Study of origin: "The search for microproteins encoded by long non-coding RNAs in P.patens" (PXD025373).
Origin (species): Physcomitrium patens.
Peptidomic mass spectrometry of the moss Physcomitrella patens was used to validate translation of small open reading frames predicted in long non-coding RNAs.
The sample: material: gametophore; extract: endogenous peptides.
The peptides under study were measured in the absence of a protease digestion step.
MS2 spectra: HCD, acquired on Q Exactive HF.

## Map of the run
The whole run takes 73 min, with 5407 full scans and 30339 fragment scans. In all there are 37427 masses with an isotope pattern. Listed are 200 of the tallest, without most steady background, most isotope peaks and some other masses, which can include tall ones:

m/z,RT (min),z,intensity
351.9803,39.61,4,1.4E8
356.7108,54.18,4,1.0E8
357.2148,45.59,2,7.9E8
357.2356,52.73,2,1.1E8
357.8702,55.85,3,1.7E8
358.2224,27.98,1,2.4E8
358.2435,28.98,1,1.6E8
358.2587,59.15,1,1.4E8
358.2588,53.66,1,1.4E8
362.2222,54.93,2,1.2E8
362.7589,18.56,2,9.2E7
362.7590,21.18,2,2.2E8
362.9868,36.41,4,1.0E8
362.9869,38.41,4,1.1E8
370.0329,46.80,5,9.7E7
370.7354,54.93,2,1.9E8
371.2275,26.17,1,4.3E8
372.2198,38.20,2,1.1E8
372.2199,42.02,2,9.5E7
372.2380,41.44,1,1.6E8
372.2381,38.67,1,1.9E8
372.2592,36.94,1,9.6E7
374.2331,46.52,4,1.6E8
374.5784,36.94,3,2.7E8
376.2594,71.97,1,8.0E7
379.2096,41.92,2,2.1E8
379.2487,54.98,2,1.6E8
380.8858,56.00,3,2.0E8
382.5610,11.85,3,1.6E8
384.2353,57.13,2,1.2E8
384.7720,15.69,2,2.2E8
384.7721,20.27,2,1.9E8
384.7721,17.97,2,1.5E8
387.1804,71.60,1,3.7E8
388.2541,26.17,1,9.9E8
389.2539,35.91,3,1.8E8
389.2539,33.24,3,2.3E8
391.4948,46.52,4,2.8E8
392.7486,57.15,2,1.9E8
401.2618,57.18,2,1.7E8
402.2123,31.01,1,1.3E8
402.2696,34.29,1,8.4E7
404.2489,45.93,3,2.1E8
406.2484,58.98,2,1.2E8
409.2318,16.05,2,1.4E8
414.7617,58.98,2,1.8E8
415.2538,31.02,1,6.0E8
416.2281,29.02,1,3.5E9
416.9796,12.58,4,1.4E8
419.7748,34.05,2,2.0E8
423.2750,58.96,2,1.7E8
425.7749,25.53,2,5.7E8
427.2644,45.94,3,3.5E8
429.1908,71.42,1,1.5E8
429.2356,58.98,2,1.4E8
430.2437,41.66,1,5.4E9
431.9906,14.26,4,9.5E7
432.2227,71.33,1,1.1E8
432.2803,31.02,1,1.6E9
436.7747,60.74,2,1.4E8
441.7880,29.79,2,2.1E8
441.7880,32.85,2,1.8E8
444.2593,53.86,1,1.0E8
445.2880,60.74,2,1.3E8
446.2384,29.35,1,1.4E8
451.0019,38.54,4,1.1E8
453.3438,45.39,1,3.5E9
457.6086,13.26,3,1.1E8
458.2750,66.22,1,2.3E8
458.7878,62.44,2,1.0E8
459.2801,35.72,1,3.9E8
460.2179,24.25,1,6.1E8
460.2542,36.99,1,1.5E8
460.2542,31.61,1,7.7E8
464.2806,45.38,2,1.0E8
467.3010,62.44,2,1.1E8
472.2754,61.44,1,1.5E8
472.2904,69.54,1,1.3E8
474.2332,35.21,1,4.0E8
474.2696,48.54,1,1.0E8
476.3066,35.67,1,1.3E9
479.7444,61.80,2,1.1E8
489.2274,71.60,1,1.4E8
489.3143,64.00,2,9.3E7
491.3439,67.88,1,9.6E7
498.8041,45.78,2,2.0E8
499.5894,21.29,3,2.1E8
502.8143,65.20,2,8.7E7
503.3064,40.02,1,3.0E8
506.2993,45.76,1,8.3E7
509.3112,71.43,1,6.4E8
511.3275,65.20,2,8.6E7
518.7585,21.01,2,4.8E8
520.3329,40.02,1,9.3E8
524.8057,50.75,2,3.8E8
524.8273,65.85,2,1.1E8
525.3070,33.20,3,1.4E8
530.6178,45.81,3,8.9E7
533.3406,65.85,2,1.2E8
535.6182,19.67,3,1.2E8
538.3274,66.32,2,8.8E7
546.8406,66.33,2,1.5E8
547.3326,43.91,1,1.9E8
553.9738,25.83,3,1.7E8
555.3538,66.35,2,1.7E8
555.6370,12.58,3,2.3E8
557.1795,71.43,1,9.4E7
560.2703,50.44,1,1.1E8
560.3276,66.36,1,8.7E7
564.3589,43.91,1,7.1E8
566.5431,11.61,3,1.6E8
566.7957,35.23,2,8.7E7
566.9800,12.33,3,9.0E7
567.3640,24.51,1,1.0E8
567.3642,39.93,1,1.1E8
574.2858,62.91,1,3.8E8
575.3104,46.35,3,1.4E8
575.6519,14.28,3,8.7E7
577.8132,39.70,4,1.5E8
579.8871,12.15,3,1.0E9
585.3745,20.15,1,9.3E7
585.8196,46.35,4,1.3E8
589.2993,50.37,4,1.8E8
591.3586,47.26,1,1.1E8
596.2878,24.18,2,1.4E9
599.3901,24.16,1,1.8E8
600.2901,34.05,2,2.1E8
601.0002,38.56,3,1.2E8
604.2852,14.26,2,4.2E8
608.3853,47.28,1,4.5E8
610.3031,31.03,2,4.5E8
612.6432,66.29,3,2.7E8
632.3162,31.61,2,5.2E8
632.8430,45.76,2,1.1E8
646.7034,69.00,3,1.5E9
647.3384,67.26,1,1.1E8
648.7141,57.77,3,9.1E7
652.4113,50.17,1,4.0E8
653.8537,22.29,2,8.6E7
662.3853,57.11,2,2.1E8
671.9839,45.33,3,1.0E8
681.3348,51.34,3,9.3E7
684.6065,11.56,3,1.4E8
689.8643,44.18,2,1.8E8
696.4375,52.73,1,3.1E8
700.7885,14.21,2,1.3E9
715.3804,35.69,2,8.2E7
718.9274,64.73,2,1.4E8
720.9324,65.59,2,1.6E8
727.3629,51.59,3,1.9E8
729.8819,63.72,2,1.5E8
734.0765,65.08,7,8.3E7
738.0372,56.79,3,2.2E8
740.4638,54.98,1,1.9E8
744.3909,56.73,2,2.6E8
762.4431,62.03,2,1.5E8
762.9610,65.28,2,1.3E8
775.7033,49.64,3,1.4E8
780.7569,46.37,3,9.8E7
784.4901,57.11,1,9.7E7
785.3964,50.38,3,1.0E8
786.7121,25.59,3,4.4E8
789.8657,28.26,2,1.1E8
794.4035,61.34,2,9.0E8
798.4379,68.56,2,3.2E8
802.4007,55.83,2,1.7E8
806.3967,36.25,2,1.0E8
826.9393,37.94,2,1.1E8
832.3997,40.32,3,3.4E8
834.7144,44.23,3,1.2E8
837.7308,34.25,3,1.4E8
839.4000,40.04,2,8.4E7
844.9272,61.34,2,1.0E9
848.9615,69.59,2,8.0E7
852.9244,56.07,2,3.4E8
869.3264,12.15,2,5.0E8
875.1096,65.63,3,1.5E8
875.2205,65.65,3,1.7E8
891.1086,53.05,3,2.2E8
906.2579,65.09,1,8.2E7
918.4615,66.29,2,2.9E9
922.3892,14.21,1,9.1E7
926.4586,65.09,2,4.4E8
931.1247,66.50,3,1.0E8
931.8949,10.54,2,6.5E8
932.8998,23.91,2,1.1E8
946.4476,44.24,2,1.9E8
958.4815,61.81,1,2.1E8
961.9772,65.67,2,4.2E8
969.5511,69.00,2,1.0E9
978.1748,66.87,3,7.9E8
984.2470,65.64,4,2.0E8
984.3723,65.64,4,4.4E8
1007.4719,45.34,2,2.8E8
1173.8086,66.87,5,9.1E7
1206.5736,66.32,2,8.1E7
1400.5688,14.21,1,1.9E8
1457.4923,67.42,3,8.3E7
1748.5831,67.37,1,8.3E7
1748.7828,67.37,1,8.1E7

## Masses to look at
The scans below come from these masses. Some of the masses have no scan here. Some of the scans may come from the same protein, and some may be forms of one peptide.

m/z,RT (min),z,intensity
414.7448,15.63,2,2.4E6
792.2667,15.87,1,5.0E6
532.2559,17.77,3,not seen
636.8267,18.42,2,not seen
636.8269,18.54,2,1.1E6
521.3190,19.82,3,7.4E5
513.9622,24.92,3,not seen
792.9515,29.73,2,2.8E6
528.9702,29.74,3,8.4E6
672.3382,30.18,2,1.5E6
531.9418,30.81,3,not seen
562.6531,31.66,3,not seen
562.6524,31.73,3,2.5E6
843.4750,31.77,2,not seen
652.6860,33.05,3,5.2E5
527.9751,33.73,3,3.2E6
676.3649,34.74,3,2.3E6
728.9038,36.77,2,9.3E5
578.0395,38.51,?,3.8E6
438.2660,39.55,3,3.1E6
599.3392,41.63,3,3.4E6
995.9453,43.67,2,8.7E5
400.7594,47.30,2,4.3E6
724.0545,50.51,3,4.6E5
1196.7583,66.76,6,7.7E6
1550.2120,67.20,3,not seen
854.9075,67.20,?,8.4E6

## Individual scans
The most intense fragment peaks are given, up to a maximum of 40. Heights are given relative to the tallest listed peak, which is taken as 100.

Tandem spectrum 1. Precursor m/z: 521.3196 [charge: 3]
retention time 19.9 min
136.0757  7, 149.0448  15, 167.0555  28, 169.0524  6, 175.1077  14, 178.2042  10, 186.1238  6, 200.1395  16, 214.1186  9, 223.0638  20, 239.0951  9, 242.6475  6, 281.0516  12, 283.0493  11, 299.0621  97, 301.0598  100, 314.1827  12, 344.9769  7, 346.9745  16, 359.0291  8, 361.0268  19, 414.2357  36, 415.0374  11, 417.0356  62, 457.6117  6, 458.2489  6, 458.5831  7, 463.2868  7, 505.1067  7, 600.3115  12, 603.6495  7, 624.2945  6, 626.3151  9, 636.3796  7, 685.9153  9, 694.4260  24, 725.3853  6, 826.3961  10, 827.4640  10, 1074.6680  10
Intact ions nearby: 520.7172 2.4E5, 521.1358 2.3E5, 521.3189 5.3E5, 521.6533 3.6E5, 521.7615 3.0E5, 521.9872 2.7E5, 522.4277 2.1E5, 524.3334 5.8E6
Best hit: AKNPTPKKPLVVNVG - 60%; alternatively other - 40%
Ions assigned: y2+ at 175.1077, b2+ at 200.1395, b3+ at 314.1827, b13++ at 694.4260, b13-NH3++ at 685.9153

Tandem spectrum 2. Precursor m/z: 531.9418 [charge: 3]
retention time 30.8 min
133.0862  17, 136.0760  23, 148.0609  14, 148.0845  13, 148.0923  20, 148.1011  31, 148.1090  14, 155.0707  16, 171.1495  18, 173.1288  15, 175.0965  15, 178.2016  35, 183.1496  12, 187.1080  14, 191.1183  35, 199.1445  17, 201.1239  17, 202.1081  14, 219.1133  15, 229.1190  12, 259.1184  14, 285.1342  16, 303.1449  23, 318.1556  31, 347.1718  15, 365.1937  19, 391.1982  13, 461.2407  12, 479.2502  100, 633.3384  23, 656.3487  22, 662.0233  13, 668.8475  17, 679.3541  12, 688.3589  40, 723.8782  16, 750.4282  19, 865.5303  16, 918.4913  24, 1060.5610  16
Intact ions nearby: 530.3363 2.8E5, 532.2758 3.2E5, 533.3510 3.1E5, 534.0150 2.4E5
Best hit: FADSIAAGTAKEKIGD - 90%
Ions assigned: y9+ at 918.4913, y11+ at 1060.5610, y14++ at 688.3589, y15++ at 723.8782, b2+ at 219.1133, y14-H2O++ at 679.3541, a2+ at 191.1183

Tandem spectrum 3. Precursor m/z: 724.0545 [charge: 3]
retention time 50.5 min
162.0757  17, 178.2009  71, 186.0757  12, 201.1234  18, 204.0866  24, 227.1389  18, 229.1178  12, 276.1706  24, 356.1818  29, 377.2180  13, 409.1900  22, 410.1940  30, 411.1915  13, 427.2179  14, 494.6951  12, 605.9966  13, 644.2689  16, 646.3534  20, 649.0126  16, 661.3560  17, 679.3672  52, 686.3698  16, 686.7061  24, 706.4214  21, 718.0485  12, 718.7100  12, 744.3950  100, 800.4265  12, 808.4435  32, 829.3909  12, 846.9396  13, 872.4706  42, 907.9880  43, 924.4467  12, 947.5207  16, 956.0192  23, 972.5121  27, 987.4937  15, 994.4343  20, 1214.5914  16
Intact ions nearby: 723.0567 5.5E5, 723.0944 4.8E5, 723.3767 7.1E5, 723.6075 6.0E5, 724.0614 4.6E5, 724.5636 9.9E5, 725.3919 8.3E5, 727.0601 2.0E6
Best hit: (ac)-ALEAQKPAGRVVLMDGSMVR - 90%
Ions assigned: y14++ at 744.3950, y15++ at 808.4435, y16++ at 872.4706, y17++ at 907.9880, y18++ at 972.5121, y19+++ at 686.3698, b2+ at 227.1389, b3+ at 356.1818, b4+ at 427.2179, p-H2O+++ at 718.0485, y19+++ isotope at 686.7061

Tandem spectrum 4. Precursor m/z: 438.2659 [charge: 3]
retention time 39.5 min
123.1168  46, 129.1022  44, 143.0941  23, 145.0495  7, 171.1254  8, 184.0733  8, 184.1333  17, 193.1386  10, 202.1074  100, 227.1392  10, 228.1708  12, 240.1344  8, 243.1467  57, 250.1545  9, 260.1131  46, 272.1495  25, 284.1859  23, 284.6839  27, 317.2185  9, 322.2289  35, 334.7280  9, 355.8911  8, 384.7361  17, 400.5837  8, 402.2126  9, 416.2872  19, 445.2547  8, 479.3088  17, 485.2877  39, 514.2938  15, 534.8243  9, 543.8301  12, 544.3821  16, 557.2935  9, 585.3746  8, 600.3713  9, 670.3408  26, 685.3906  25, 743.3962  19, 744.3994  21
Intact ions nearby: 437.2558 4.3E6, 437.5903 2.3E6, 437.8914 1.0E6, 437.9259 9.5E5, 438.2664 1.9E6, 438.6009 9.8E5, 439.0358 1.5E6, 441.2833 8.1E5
Best hit: (ac)-ALEKADVKVKLG - 99%
Ions assigned: y3+ at 317.2185, y4+ at 416.2872, y5+ at 544.3821, y6++ at 322.2289, y9++ at 479.3088, y10++ at 543.8301, y11++ at 600.3713, y11+++ at 400.5837, b2+ at 227.1392, b6+ at 670.3408, y10-H2O++ at 534.8243

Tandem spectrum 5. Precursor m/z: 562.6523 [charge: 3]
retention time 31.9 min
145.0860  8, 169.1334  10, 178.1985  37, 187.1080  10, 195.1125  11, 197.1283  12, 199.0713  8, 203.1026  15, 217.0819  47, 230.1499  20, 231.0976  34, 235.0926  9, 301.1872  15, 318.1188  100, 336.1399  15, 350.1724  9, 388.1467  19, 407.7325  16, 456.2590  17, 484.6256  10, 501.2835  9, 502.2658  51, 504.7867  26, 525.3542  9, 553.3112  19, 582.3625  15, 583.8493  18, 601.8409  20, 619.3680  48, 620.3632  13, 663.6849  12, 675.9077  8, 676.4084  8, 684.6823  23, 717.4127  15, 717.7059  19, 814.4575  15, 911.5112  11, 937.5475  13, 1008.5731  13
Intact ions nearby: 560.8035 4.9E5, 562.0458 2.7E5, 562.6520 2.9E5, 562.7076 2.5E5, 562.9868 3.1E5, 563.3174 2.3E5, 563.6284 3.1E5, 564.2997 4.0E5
Best hit: TKAPALKVAASQAITES - 90%
Ions assigned: y2+ at 235.0926, y3+ at 336.1399, b2+ at 230.1499, b3+ at 301.1872, b6+ at 582.3625, b12++ at 583.8493, b13++ at 619.3680, b14++ at 675.9077, y2-H2O+ at 217.0819, b14++ isotope at 676.4084

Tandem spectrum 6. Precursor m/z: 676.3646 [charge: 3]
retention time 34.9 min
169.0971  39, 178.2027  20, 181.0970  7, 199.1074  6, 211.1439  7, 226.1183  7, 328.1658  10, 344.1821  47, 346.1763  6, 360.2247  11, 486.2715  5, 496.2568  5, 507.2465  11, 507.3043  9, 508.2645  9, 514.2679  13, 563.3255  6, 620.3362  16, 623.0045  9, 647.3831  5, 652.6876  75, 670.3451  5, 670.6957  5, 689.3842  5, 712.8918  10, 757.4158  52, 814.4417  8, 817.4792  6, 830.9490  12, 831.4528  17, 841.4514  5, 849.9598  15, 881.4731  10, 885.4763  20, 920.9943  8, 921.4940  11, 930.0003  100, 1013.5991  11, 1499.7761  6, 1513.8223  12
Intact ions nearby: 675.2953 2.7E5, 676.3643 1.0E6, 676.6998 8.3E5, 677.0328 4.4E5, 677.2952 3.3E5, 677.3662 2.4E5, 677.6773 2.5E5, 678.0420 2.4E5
Best hit: APPTFPQSSTPVKETVKAAA - 90%
Ions assigned: y4+ at 360.2247, y7+ at 689.3842, y8+ at 817.4792, y10+ at 1013.5991, y10++ at 507.3043, y15+ at 1513.8223, y15++ at 757.4158, y16++ at 830.9490, y17++ at 881.4731, y18++ at 930.0003, y18+++ at 620.3362, y19+++ at 652.6876, b2+ at 169.0971, b5+ at 514.2679, y18-H2O++ at 920.9943, y18-NH3++ at 921.4940, b5-H2O+ at 496.2568, a5+ at 486.2715, p-NH3+++ at 670.6957, PT-H2O internal at 181.0970, PT internal at 199.1074, PQ internal at 226.1183, PTF-H2O internal at 328.1658, PTF internal at 346.1763, y16++ isotope at 831.4528

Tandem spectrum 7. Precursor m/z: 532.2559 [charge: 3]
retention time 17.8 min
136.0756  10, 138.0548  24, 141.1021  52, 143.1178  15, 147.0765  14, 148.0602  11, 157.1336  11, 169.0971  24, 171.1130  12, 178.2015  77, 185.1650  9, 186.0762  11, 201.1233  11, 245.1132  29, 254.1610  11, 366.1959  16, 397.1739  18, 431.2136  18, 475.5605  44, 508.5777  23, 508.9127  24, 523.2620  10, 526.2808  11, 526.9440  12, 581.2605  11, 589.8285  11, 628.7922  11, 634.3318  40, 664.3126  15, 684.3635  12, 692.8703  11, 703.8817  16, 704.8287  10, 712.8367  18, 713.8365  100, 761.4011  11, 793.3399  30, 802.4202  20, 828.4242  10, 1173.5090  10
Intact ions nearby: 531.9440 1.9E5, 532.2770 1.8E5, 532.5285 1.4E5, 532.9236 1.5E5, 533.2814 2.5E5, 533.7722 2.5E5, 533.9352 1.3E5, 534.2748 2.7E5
Best hit: APPRPPADPDMSKSE - 90%
Ions assigned: y1+ at 148.0602, y5+ at 581.2605, y7+ at 793.3399, y7++ at 397.1739, y11+ at 1173.5090, y13++ at 713.8365, y14+++ at 508.5777, b2+ at 169.0971, b8+ at 802.4202, y13-H2O++ at 704.8287, a2+ at 141.1021, PRPPAD internal at 634.3318, y14+++ isotope at 508.9127

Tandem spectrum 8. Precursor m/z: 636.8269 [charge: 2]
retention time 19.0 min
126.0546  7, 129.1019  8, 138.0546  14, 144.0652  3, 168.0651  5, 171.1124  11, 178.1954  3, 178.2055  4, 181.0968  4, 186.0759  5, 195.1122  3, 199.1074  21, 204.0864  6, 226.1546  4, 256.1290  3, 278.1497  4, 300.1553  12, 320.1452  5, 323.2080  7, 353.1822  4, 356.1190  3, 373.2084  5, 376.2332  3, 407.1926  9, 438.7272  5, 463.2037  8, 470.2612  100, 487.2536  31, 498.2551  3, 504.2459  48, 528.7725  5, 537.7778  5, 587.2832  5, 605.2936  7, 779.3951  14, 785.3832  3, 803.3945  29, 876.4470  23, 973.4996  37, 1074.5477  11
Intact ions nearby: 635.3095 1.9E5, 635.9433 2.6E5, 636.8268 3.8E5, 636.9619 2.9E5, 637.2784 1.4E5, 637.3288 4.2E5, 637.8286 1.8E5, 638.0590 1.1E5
Best hit: TPTPPPPDPPKE - 99%
Ions assigned: y3+ at 373.2084, y4+ at 470.2612, y7+ at 779.3951, y8+ at 876.4470, y8++ at 438.7272, y9+ at 973.4996, y9++ at 487.2536, y10+ at 1074.5477, y10++ at 537.7778, b2+ at 199.1074, b3+ at 300.1553, b8+ at 803.3945, y10-H2O++ at 528.7725, b2-H2O+ at 181.0968, b8-H2O+ at 785.3832, a2+ at 171.1124, PP internal at 195.1122, PK internal at 226.1546, PPK internal at 323.2080, PPPD internal at 407.1926, PPPPD internal at 504.2459

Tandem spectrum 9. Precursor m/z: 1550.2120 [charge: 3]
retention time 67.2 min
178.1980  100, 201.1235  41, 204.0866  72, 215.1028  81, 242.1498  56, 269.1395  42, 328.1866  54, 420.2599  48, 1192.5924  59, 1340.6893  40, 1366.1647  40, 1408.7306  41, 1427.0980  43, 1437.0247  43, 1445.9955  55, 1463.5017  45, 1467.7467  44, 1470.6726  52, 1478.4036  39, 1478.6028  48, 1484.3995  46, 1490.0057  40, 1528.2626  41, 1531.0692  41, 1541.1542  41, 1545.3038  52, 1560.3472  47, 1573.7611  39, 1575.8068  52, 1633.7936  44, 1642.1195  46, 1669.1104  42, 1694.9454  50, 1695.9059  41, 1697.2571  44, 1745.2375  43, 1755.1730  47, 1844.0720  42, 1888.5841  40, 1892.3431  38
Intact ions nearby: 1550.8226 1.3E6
Best hit: no peptide assigned

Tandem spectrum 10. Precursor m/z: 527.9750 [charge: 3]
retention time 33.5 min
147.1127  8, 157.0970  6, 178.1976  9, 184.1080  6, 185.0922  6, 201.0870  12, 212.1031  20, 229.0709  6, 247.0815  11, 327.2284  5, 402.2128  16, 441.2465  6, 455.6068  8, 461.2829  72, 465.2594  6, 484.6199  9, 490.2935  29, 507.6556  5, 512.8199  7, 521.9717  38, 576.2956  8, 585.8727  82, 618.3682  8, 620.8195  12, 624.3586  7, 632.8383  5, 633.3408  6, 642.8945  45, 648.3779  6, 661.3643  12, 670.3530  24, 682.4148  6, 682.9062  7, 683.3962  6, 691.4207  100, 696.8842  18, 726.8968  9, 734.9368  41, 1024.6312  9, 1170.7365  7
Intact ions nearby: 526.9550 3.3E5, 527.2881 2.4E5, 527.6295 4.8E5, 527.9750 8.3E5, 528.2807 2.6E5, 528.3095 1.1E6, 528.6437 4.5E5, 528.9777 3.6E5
Best hit: (ac)-ASPNPSLRKPVFVK - 90%
Ions assigned: y1+ at 147.1127, y10+ at 1170.7365, y10++ at 585.8727, y11++ at 642.8945, y12++ at 691.4207, y12+++ at 461.2829, y13++ at 734.9368, y13+++ at 490.2935, b2+ at 201.0870, y12-H2O++ at 682.4148, y12-NH3++ at 682.9062, p-H2O+++ at 521.9717, SP-CO internal at 157.0970, PN-CO internal at 184.1080, SP internal at 185.0922, PN internal at 212.1031

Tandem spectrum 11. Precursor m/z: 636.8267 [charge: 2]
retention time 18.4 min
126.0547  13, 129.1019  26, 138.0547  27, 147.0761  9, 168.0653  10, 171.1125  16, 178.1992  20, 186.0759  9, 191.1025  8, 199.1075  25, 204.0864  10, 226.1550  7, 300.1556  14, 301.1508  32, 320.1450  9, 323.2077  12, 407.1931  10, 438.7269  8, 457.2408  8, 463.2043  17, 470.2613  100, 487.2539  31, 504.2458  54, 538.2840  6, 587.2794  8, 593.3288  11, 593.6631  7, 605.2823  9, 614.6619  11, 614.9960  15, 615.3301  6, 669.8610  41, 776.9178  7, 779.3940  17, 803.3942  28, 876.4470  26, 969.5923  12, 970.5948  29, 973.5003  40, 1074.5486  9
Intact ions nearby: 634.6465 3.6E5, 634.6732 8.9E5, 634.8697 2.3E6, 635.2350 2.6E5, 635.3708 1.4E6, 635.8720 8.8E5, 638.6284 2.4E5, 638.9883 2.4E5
The same precursor as scan 8. Recurring here: scan 8's b8+, y4+, y7+, y8+, y8++, y9+, y9++ and y10+.
Best hit: TPTPPPPDPPKE - 90%
Ions assigned: y4+ at 470.2613, y7+ at 779.3940, y8+ at 876.4470, y8++ at 438.7269, y9+ at 973.5003, y9++ at 487.2539, y10+ at 1074.5486, b2+ at 199.1075, b3+ at 300.1556, b8+ at 803.3942, a2+ at 171.1125, PK internal at 226.1550, PPK internal at 323.2077, PPPD internal at 407.1931, PPPPD internal at 504.2458

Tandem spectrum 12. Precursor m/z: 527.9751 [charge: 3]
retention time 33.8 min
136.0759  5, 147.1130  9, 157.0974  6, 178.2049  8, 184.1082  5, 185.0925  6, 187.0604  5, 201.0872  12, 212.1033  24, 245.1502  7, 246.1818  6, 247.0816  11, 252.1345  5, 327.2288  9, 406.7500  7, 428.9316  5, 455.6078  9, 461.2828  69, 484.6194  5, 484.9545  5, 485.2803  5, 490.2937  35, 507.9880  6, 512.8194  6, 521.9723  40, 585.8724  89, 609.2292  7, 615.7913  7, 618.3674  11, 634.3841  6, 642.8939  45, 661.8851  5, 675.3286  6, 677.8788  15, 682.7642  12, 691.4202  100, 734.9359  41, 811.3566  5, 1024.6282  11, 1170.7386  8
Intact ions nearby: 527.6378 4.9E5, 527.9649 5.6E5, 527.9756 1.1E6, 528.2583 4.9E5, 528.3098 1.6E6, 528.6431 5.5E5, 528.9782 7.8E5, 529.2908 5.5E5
The same precursor as scan 10 and at about the same time. The peaks in common include scan 10's y1+, y10+, y10++, y11++, y12++, y12+++, y13++ and y13+++.
Best hit: (ac)-ASPNPSLRKPVFVK - 90%
Ions assigned: y1+ at 147.1130, y2+ at 246.1818, y10+ at 1170.7386, y10++ at 585.8724, y11++ at 642.8939, y11+++ at 428.9316, y12++ at 691.4202, y12+++ at 461.2828, y13++ at 734.9359, y13+++ at 490.2937, b2+ at 201.0872, y11-NH3++ at 634.3841, p-H2O+++ at 521.9723, SP-CO internal at 157.0974, PN-CO internal at 184.1082, SP internal at 185.0925, PN internal at 212.1033

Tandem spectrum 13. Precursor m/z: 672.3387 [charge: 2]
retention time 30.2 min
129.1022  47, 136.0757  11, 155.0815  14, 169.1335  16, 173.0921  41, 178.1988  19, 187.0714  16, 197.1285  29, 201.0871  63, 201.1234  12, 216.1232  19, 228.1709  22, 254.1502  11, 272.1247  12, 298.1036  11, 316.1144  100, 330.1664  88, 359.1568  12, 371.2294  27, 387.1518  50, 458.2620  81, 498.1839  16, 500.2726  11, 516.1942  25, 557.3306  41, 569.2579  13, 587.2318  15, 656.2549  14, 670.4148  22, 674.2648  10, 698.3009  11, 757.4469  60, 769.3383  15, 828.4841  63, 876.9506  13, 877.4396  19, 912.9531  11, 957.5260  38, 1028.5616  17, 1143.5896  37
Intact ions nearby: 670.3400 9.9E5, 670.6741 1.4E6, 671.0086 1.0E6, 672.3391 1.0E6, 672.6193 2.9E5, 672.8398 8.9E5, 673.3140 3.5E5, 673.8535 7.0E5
Best hit: AEDAEASIVKPVD - 99%
Ions assigned: y3+ at 330.1664, y4+ at 458.2620, y5+ at 557.3306, y6+ at 670.4148, y7+ at 757.4469, y8+ at 828.4841, y9+ at 957.5260, y10+ at 1028.5616, y11+ at 1143.5896, b2+ at 201.0871, b3+ at 316.1144, b4+ at 387.1518, b5+ at 516.1942, b6+ at 587.2318, b7+ at 674.2648, b3-H2O+ at 298.1036, b5-H2O+ at 498.1839, b7-H2O+ at 656.2549, b8-H2O+ at 769.3383, a2+ at 173.0921, a4+ at 359.1568, PV-CO internal at 169.1335, DA internal at 187.0714, PV internal at 197.1285, SI internal at 201.1234, VK internal at 228.1709, AEA internal at 272.1247, ASIV internal at 371.2294

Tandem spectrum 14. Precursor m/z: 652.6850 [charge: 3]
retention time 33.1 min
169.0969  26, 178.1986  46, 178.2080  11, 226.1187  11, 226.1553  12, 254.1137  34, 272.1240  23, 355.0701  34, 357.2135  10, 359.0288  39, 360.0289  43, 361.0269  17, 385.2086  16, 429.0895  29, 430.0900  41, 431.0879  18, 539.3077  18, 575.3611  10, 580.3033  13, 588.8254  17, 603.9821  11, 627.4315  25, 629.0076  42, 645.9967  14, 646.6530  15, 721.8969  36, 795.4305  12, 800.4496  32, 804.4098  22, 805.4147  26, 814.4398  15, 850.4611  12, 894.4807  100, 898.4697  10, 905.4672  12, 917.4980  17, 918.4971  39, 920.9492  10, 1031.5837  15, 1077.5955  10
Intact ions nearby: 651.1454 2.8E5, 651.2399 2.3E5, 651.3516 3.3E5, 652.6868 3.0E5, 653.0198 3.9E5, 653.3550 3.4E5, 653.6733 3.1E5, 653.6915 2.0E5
Relative to scan 6, this peptide measures about 71.04 Da lighter. Shared peaks include scan 6's b2+. Shifted by that mass, divided by the ion's charge: scan 6's y15++ to 721.8969 (y14++ here), y16++ to 795.4305 (y15++ here), y18++ to 894.4807 (y17++ here), y19+++ to 629.0076 (y18+++ here).
Best hit: APPTFPQSSTPVKETVKAA - 60%; alternatively other - 40%
Ions assigned: y14++ at 721.8969, y15++ at 795.4305, y17++ at 894.4807, y18+++ at 629.0076, b2+ at 169.0969

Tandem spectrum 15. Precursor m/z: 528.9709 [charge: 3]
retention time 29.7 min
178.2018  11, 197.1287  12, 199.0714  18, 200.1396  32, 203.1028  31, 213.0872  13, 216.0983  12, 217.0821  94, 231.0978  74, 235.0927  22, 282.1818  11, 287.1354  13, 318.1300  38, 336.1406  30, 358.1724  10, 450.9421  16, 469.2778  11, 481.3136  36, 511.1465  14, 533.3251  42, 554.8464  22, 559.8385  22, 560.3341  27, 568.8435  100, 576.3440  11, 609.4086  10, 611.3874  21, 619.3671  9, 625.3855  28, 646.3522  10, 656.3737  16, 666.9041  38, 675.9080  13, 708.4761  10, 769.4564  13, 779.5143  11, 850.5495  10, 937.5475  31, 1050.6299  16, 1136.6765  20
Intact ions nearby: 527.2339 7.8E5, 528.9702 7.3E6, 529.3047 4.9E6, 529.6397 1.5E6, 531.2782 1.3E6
Relative to scan 5, this peptide measures about 101.04 Da lighter. Shared peaks include scan 5's y2+ and y3+. Shifted by that mass, divided by the ion's charge: that scan's b3+ to 200.1396 (b2+ here), b6+ to 481.3136 (b5+ here), b12++ to 533.3251 (b11++ here), b13++ to 568.8435 (b12++ here), b14++ to 625.3855 (b13++ here).
Best hit: KAPALKVAASQAITES - 99%
Ions assigned: y2+ at 235.0927, y3+ at 336.1406, b2+ at 200.1396, b5+ at 481.3136, b6+ at 609.4086, b7+ at 708.4761, b8+ at 779.5143, b9+ at 850.5495, b11++ at 533.3251, b12+ at 1136.6765, b12++ at 568.8435, b13++ at 625.3855, b14++ at 675.9080, y2-H2O+ at 217.0821, y3-H2O+ at 318.1300, b12-H2O++ at 559.8385, b12-NH3++ at 560.3341, b14-H2O++ at 666.9041, TE-CO internal at 203.1028, TE-H2O internal at 213.0872, SQ internal at 216.0983, TE internal at 231.0978, PAL internal at 282.1818, ASQ internal at 287.1354, AASQ internal at 358.1724

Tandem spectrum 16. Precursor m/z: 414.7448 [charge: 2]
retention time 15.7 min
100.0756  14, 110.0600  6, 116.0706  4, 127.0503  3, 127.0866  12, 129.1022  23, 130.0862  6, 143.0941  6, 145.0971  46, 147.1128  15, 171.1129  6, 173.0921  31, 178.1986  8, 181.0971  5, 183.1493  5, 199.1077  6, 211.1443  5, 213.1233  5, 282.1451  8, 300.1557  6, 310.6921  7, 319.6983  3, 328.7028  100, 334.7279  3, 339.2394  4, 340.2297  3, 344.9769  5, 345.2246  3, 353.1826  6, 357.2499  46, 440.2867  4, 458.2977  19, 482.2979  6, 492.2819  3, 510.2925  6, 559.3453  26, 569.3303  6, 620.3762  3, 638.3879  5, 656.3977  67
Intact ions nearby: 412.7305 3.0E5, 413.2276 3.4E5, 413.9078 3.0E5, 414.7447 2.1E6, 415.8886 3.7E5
Best hit: ATPTTPLK - 95%
Ions assigned: y1+ at 147.1128, y3+ at 357.2499, y4+ at 458.2977, y5+ at 559.3453, y6+ at 656.3977, y6++ at 328.7028, b2+ at 173.0921, y1-H2O+ at 129.1022, y1-NH3+ at 130.0862, y3-H2O+ at 339.2394, y4-H2O+ at 440.2867, y6-H2O+ at 638.3879, y6-H2O++ at 319.6983, b4-H2O+ at 353.1826, a2+ at 145.0971, TP-CO internal at 171.1129, TP-H2O internal at 181.0971, PL-CO internal at 183.1493, TP internal at 199.1077, PL internal at 211.1443, TPT-H2O internal at 282.1451, TPT internal at 300.1557, PTTPL internal at 510.2925

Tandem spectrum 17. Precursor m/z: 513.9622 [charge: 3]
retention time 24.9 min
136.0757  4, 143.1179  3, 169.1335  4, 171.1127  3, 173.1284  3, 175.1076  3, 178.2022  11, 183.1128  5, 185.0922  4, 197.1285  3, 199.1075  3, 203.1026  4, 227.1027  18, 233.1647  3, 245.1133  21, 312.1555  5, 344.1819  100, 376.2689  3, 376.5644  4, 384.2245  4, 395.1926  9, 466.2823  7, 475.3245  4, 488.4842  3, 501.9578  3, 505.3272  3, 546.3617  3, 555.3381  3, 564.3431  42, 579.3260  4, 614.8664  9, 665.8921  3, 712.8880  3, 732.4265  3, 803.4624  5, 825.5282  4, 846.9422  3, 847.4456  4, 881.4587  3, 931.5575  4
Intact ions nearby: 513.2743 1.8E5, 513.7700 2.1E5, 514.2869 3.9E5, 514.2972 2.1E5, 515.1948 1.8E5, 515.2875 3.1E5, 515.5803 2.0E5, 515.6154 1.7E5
Best hit: (pyro)-QVTTPVKADAASKIK - 99%
Ions assigned: y4+ at 475.3245, y5+ at 546.3617, y7+ at 732.4265, y8+ at 803.4624, y9+ at 931.5575, y9++ at 466.2823, y11++ at 564.3431, y12++ at 614.8664, b3+ at 312.1555, y11-H2O++ at 555.3381, b4-H2O+ at 395.1926, a2+ at 183.1128

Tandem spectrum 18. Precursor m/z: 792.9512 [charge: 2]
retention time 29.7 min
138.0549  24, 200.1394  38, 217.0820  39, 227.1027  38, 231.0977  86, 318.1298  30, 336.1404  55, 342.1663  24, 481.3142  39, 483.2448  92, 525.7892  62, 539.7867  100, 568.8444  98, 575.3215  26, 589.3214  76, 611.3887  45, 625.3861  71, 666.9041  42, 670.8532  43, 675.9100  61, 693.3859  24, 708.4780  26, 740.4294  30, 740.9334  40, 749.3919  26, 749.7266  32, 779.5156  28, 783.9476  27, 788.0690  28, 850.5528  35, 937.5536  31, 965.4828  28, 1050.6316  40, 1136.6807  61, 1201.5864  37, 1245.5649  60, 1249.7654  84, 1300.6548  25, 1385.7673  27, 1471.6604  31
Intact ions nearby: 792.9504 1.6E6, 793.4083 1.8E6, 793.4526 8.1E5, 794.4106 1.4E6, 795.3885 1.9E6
The same neutral mass as scan 15, at another charge and at about the same time. The peaks in common include that scan's b7+, b8+, b9+, b12+, b12++, b13++, b14++ and y3+.
Best hit: KAPALKVAASQAITES - 99%
Ions assigned: y3+ at 336.1404, y14+ at 1385.7673, y14++ at 693.3859, b2+ at 200.1394, b5+ at 481.3142, b7+ at 708.4780, b8+ at 779.5156, b9+ at 850.5528, b12+ at 1136.6807, b12++ at 568.8444, b13+ at 1249.7654, b13++ at 625.3861, b14++ at 675.9100, b15++ at 740.4294, y2-H2O+ at 217.0820, y3-H2O+ at 318.1298, b14-H2O++ at 666.9041, p-H2O++ at 783.9476, TE internal at 231.0977, b15++ isotope at 740.9334

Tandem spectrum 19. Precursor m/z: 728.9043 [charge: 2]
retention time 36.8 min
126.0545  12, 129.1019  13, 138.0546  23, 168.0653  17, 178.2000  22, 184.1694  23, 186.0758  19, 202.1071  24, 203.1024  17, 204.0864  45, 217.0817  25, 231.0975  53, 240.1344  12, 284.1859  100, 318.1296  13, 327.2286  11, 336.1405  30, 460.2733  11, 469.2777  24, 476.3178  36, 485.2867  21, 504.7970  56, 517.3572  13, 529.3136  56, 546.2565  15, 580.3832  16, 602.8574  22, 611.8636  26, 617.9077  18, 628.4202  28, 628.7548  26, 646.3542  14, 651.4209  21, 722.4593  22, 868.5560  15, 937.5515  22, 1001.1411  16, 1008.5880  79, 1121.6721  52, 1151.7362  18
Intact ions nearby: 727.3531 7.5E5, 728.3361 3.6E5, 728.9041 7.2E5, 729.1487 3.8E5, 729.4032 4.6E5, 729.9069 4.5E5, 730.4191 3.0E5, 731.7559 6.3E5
Relative to scan 18, this peptide measures about 128.09 Da lighter. Shared peaks include that scan's y3+. Moved by the same mass, divided by the ion's charge: that scan's b7+ to 580.3832 (b6+ here), b8+ to 651.4209 (b7+ here), b9+ to 722.4593 (b8+ here), b12+ to 1008.5880 (b11+ here), b12++ to 504.7970 (b11++ here).
Best hit: APALKVAASQAITES - 99%
Ions assigned: y3+ at 336.1405, b3+ at 240.1344, b6+ at 580.3832, b7+ at 651.4209, b8+ at 722.4593, b10+ at 937.5515, b10++ at 469.2777, b11+ at 1008.5880, b11++ at 504.7970, b12+ at 1121.6721, b13++ at 611.8636, y2-H2O+ at 217.0817, y3-H2O+ at 318.1296, b10-H2O++ at 460.2733, b13-H2O++ at 602.8574

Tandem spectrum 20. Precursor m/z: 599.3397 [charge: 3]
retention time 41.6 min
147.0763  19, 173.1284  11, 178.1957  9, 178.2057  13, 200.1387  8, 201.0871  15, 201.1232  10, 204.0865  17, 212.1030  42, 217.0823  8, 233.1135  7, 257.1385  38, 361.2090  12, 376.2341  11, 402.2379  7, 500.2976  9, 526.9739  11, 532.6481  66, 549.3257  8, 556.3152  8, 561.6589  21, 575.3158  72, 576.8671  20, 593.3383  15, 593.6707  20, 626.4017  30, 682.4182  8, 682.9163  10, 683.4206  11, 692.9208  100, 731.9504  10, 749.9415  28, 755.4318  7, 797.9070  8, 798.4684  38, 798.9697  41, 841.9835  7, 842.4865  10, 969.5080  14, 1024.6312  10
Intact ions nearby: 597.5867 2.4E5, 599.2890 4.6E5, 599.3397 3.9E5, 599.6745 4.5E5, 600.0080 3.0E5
Against scan 12, this peptide measures about 214.09 Da heavier. The peaks in common include scan 12's b2+. Shifted by that mass, divided by the ion's charge: that scan's y1+ to 361.2090 (y3+ here), y10++ to 692.9208 (y12++ here), y11++ to 749.9415 (y13++ here), y11+++ to 500.2976 (y13+++ here), y12++ to 798.4684 (y14++ here).
Best hit: (ac)-ASPNPSLRKPVFVKVD - 90%
Ions assigned: y2+ at 233.1135, y3+ at 361.2090, y7++ at 402.2379, y12++ at 692.9208, y13++ at 749.9415, y13+++ at 500.2976, y14++ at 798.4684, y14+++ at 532.6481, y15++ at 841.9835, y15+++ at 561.6589, b2+ at 201.0871, p-H2O+++ at 593.3383, p-NH3+++ at 593.6707, y14++ isotope at 798.9697, y15++ isotope at 842.4865

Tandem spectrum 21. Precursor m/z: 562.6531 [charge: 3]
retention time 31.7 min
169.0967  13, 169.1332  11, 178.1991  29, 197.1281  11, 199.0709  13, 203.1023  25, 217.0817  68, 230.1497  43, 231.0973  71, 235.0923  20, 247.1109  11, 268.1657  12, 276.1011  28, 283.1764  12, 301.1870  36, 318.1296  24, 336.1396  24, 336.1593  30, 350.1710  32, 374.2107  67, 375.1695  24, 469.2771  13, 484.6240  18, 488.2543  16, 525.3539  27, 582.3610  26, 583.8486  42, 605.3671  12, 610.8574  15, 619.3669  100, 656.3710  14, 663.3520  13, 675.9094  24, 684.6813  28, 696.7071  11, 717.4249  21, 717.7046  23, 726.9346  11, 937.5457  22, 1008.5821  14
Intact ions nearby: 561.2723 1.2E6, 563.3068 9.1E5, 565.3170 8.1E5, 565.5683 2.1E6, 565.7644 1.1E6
The same precursor as scan 5 and at about the same time. Recurring here: that scan's b2+, b3+, b6+, b12++, b13++, b14++, y2+ and y3+.
Best hit: TKAPALKVAASQAITES - 99%
Ions assigned: y2+ at 235.0923, y3+ at 336.1396, b2+ at 230.1497, b3+ at 301.1870, b5+ at 469.2771, b6+ at 582.3610, b12++ at 583.8486, b13++ at 619.3669, b14++ at 675.9094, y2-H2O+ at 217.0817, y3-H2O+ at 318.1296, b3-H2O+ at 283.1764, b13-NH3++ at 610.8574, b15-H2O++ at 717.4249, AP internal at 169.0967, TE-CO internal at 203.1023, TE internal at 231.0973

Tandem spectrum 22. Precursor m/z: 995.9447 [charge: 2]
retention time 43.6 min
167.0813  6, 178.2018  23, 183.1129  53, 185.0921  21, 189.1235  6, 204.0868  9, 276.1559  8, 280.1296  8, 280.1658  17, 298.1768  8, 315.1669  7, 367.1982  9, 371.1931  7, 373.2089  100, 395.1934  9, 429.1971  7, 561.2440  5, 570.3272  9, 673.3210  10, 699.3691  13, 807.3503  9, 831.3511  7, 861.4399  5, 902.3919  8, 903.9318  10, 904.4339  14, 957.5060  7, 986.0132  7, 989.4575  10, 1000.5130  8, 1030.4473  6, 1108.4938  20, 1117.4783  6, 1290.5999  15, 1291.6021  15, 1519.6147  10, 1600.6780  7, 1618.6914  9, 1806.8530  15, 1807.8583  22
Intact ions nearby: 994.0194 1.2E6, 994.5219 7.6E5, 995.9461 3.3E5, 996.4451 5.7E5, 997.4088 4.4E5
Best hit: TNNIDDSAAQSGETDVPSLG - 90%
Ions assigned: y2+ at 189.1235, y3+ at 276.1559, y4+ at 373.2089, b8+ at 831.3511, b9+ at 902.3919, b10+ at 1030.4473, b11+ at 1117.4783, b15+ at 1519.6147, b16+ at 1618.6914, b16-H2O+ at 1600.6780, PSL-H2O internal at 280.1658, PSL internal at 298.1768

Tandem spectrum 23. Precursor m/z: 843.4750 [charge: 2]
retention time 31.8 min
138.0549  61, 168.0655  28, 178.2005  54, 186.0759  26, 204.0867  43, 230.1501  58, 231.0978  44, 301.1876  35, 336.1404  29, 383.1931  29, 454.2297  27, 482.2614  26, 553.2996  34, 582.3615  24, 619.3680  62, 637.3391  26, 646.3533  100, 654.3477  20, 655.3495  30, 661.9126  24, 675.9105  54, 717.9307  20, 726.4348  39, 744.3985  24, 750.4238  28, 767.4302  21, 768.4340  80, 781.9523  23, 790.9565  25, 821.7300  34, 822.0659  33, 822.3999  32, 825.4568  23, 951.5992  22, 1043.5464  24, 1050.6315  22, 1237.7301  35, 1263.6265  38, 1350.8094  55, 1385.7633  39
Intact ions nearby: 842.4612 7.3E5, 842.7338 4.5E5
Same neutral mass as scan 5, in a different charge state and at about the same time. Recurring here: scan 5's b2+, b3+, b6+, b13++, b14++ and y3+.
Best hit: TKAPALKVAASQAITES - 99%
Ions assigned: y3+ at 336.1404, y14+ at 1385.7633, b2+ at 230.1501, b3+ at 301.1876, b6+ at 582.3615, b10+ at 951.5992, b13+ at 1237.7301, b13++ at 619.3680, b14+ at 1350.8094, b14++ at 675.9105, b15++ at 726.4348, b16++ at 790.9565, b16-H2O++ at 781.9523

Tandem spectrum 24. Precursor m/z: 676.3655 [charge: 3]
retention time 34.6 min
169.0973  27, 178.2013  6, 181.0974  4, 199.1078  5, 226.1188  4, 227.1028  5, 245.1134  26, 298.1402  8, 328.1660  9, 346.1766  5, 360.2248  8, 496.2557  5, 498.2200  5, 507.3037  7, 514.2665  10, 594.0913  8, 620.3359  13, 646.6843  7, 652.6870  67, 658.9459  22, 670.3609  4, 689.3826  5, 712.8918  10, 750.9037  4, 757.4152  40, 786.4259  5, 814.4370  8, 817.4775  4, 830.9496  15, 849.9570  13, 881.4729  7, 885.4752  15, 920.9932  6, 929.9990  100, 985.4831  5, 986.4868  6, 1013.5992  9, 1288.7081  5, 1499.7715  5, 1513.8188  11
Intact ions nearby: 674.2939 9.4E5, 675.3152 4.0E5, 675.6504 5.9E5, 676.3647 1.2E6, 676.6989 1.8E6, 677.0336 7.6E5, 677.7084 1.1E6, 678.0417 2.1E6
The same precursor as scan 6 and at about the same time. The peaks in common include that scan's y10++, y15+, y15++, y16++, y17++, y18++, y18+++ and y19+++.
Best hit: APPTFPQSSTPVKETVKAAA - 90%
Ions assigned: y4+ at 360.2248, y7+ at 689.3826, y8+ at 817.4775, y10+ at 1013.5992, y10++ at 507.3037, y13+ at 1288.7081, y15+ at 1513.8188, y15++ at 757.4152, y16++ at 830.9496, y17++ at 881.4729, y18++ at 929.9990, y18+++ at 620.3359, y19+++ at 652.6870, b2+ at 169.0973, b5+ at 514.2665, y18-H2O++ at 920.9932, b5-H2O+ at 496.2557, p-H2O+++ at 670.3609, PT-H2O internal at 181.0974, PT internal at 199.1078, PQ internal at 226.1188, PTF-H2O internal at 328.1660, PTF internal at 346.1766

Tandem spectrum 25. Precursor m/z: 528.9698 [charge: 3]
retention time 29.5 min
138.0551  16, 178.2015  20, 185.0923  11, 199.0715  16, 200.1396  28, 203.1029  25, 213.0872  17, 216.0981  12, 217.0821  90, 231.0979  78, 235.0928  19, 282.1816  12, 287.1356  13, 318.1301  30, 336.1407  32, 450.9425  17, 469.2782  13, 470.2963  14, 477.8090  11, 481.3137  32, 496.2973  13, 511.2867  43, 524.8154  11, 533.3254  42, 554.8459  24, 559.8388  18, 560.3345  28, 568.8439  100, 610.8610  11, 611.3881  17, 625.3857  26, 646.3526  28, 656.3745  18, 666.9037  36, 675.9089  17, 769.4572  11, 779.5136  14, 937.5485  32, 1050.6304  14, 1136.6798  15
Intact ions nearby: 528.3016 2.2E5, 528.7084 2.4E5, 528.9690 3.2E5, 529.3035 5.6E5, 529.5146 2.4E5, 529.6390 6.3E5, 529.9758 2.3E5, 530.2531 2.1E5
The same neutral mass as scan 18, in a different charge state and at about the same time. The peaks in common include that scan's b2+, b5+, b8+, b12+, b12++, b13++, b14++ and y3+.
Best hit: KAPALKVAASQAITES - 90%
Ions assigned: y2+ at 235.0928, y3+ at 336.1407, b2+ at 200.1396, b5+ at 481.3137, b8+ at 779.5136, b11++ at 533.3254, b12+ at 1136.6798, b12++ at 568.8439, b13++ at 625.3857, b14++ at 675.9089, y2-H2O+ at 217.0821, y3-H2O+ at 318.1301, b11-NH3++ at 524.8154, b12-H2O++ at 559.8388, b12-NH3++ at 560.3345, b14-H2O++ at 666.9037, TE-CO internal at 203.1029, TE-H2O internal at 213.0872, SQ internal at 216.0981, TE internal at 231.0979, PAL internal at 282.1816, ASQ internal at 287.1356

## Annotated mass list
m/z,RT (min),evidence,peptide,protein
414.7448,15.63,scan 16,ATPTTPLK,"ADP,ATP carrier protein (A0A2K1KJV1)"
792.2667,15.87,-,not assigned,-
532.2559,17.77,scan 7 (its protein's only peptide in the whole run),APPRPPADPDMSKSE,Rieske domain-containing protein (A0A2K1LBR5) (rests on one peptide)
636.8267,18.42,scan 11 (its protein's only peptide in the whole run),TPTPPPPDPPKE,HMA domain-containing protein (A0A2K1JZN5) (rests on one peptide)
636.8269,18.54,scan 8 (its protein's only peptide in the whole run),TPTPPPPDPPKE,HMA domain-containing protein (A0A2K1JZN5) (rests on one peptide)
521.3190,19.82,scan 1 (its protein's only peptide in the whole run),AKNPTPKKPLVVNVG (uncertain),"protein-serine/threonine phosphatase (A9SWS6), if the peptide is right (rests on one peptide)"
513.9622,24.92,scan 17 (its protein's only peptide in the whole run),(pyro)-QVTTPVKADAASKIK,phosphopyruvate hydratase (A0A2K1L4A6) (rests on one peptide)
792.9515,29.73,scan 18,KAPALKVAASQAITES,LIM zinc-binding domain-containing protein (A9SHN8)
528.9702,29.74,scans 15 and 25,KAPALKVAASQAITES,LIM zinc-binding domain-containing protein (A9SHN8)
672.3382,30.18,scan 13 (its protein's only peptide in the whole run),AEDAEASIVKPVD,folate gamma-glutamyl hydrolase (A0A2K1J2N2) (rests on one peptide)
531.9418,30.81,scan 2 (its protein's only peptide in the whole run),FADSIAAGTAKEKIGD,Transcription initiation factor TFIID subunit 10 (A9TSQ0) (rests on one peptide)
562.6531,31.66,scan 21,TKAPALKVAASQAITES,LIM zinc-binding domain-containing protein (A9SHN8)
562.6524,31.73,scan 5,TKAPALKVAASQAITES,LIM zinc-binding domain-containing protein (A9SHN8)
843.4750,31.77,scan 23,TKAPALKVAASQAITES,LIM zinc-binding domain-containing protein (A9SHN8)
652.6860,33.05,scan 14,APPTFPQSSTPVKETVKAA (uncertain),"Biotin carboxylase (A0A2K1IFI4), if the peptide is right"
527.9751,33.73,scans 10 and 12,(ac)-ASPNPSLRKPVFVK,Single-stranded DNA binding protein Ssb-like OB fold domain-containing protein (A9TST7)
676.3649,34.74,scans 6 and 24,APPTFPQSSTPVKETVKAAA,Biotin carboxylase (A0A2K1IFI4)
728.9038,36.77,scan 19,APALKVAASQAITES,LIM zinc-binding domain-containing protein (A9SHN8)
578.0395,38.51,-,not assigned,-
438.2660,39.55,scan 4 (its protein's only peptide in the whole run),(ac)-ALEKADVKVKLG,Bet v I/Major latex protein domain-containing protein (A9S6H3) (rests on one peptide)
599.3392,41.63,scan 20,(ac)-ASPNPSLRKPVFVKVD,Single-stranded DNA binding protein Ssb-like OB fold domain-containing protein (A9TST7)
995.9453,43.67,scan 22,TNNIDDSAAQSGETDVPSLG,"ADP,ATP carrier protein (A0A2K1KJV1)"
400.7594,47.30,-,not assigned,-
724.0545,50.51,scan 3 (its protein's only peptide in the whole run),(ac)-ALEAQKPAGRVVLMDGSMVR,EF-hand domain-containing protein (A0A2K1IB37) (rests on one peptide)
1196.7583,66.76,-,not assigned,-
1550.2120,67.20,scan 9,not assigned,-
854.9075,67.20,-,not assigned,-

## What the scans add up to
- Scans 5, 15, 18, 19, 21, 23 and 25: 3 peptides of LIM zinc-binding domain-containing protein (LOC112288995, A9SHN8). These scans cover residues 175-191 of its 191 residues.
- Scans 10, 12 and 20: 2 peptides of Single-stranded DNA binding protein Ssb-like OB fold domain-containing protein (LOC112283445, A9TST7). These scans cover residues 2-17 of its 137 residues.
- Scans 16 and 22: 2 peptides of ADP,ATP carrier protein (LOC112282544, A0A2K1KJV1). These scans cover residues 684-711 of its 711 residues.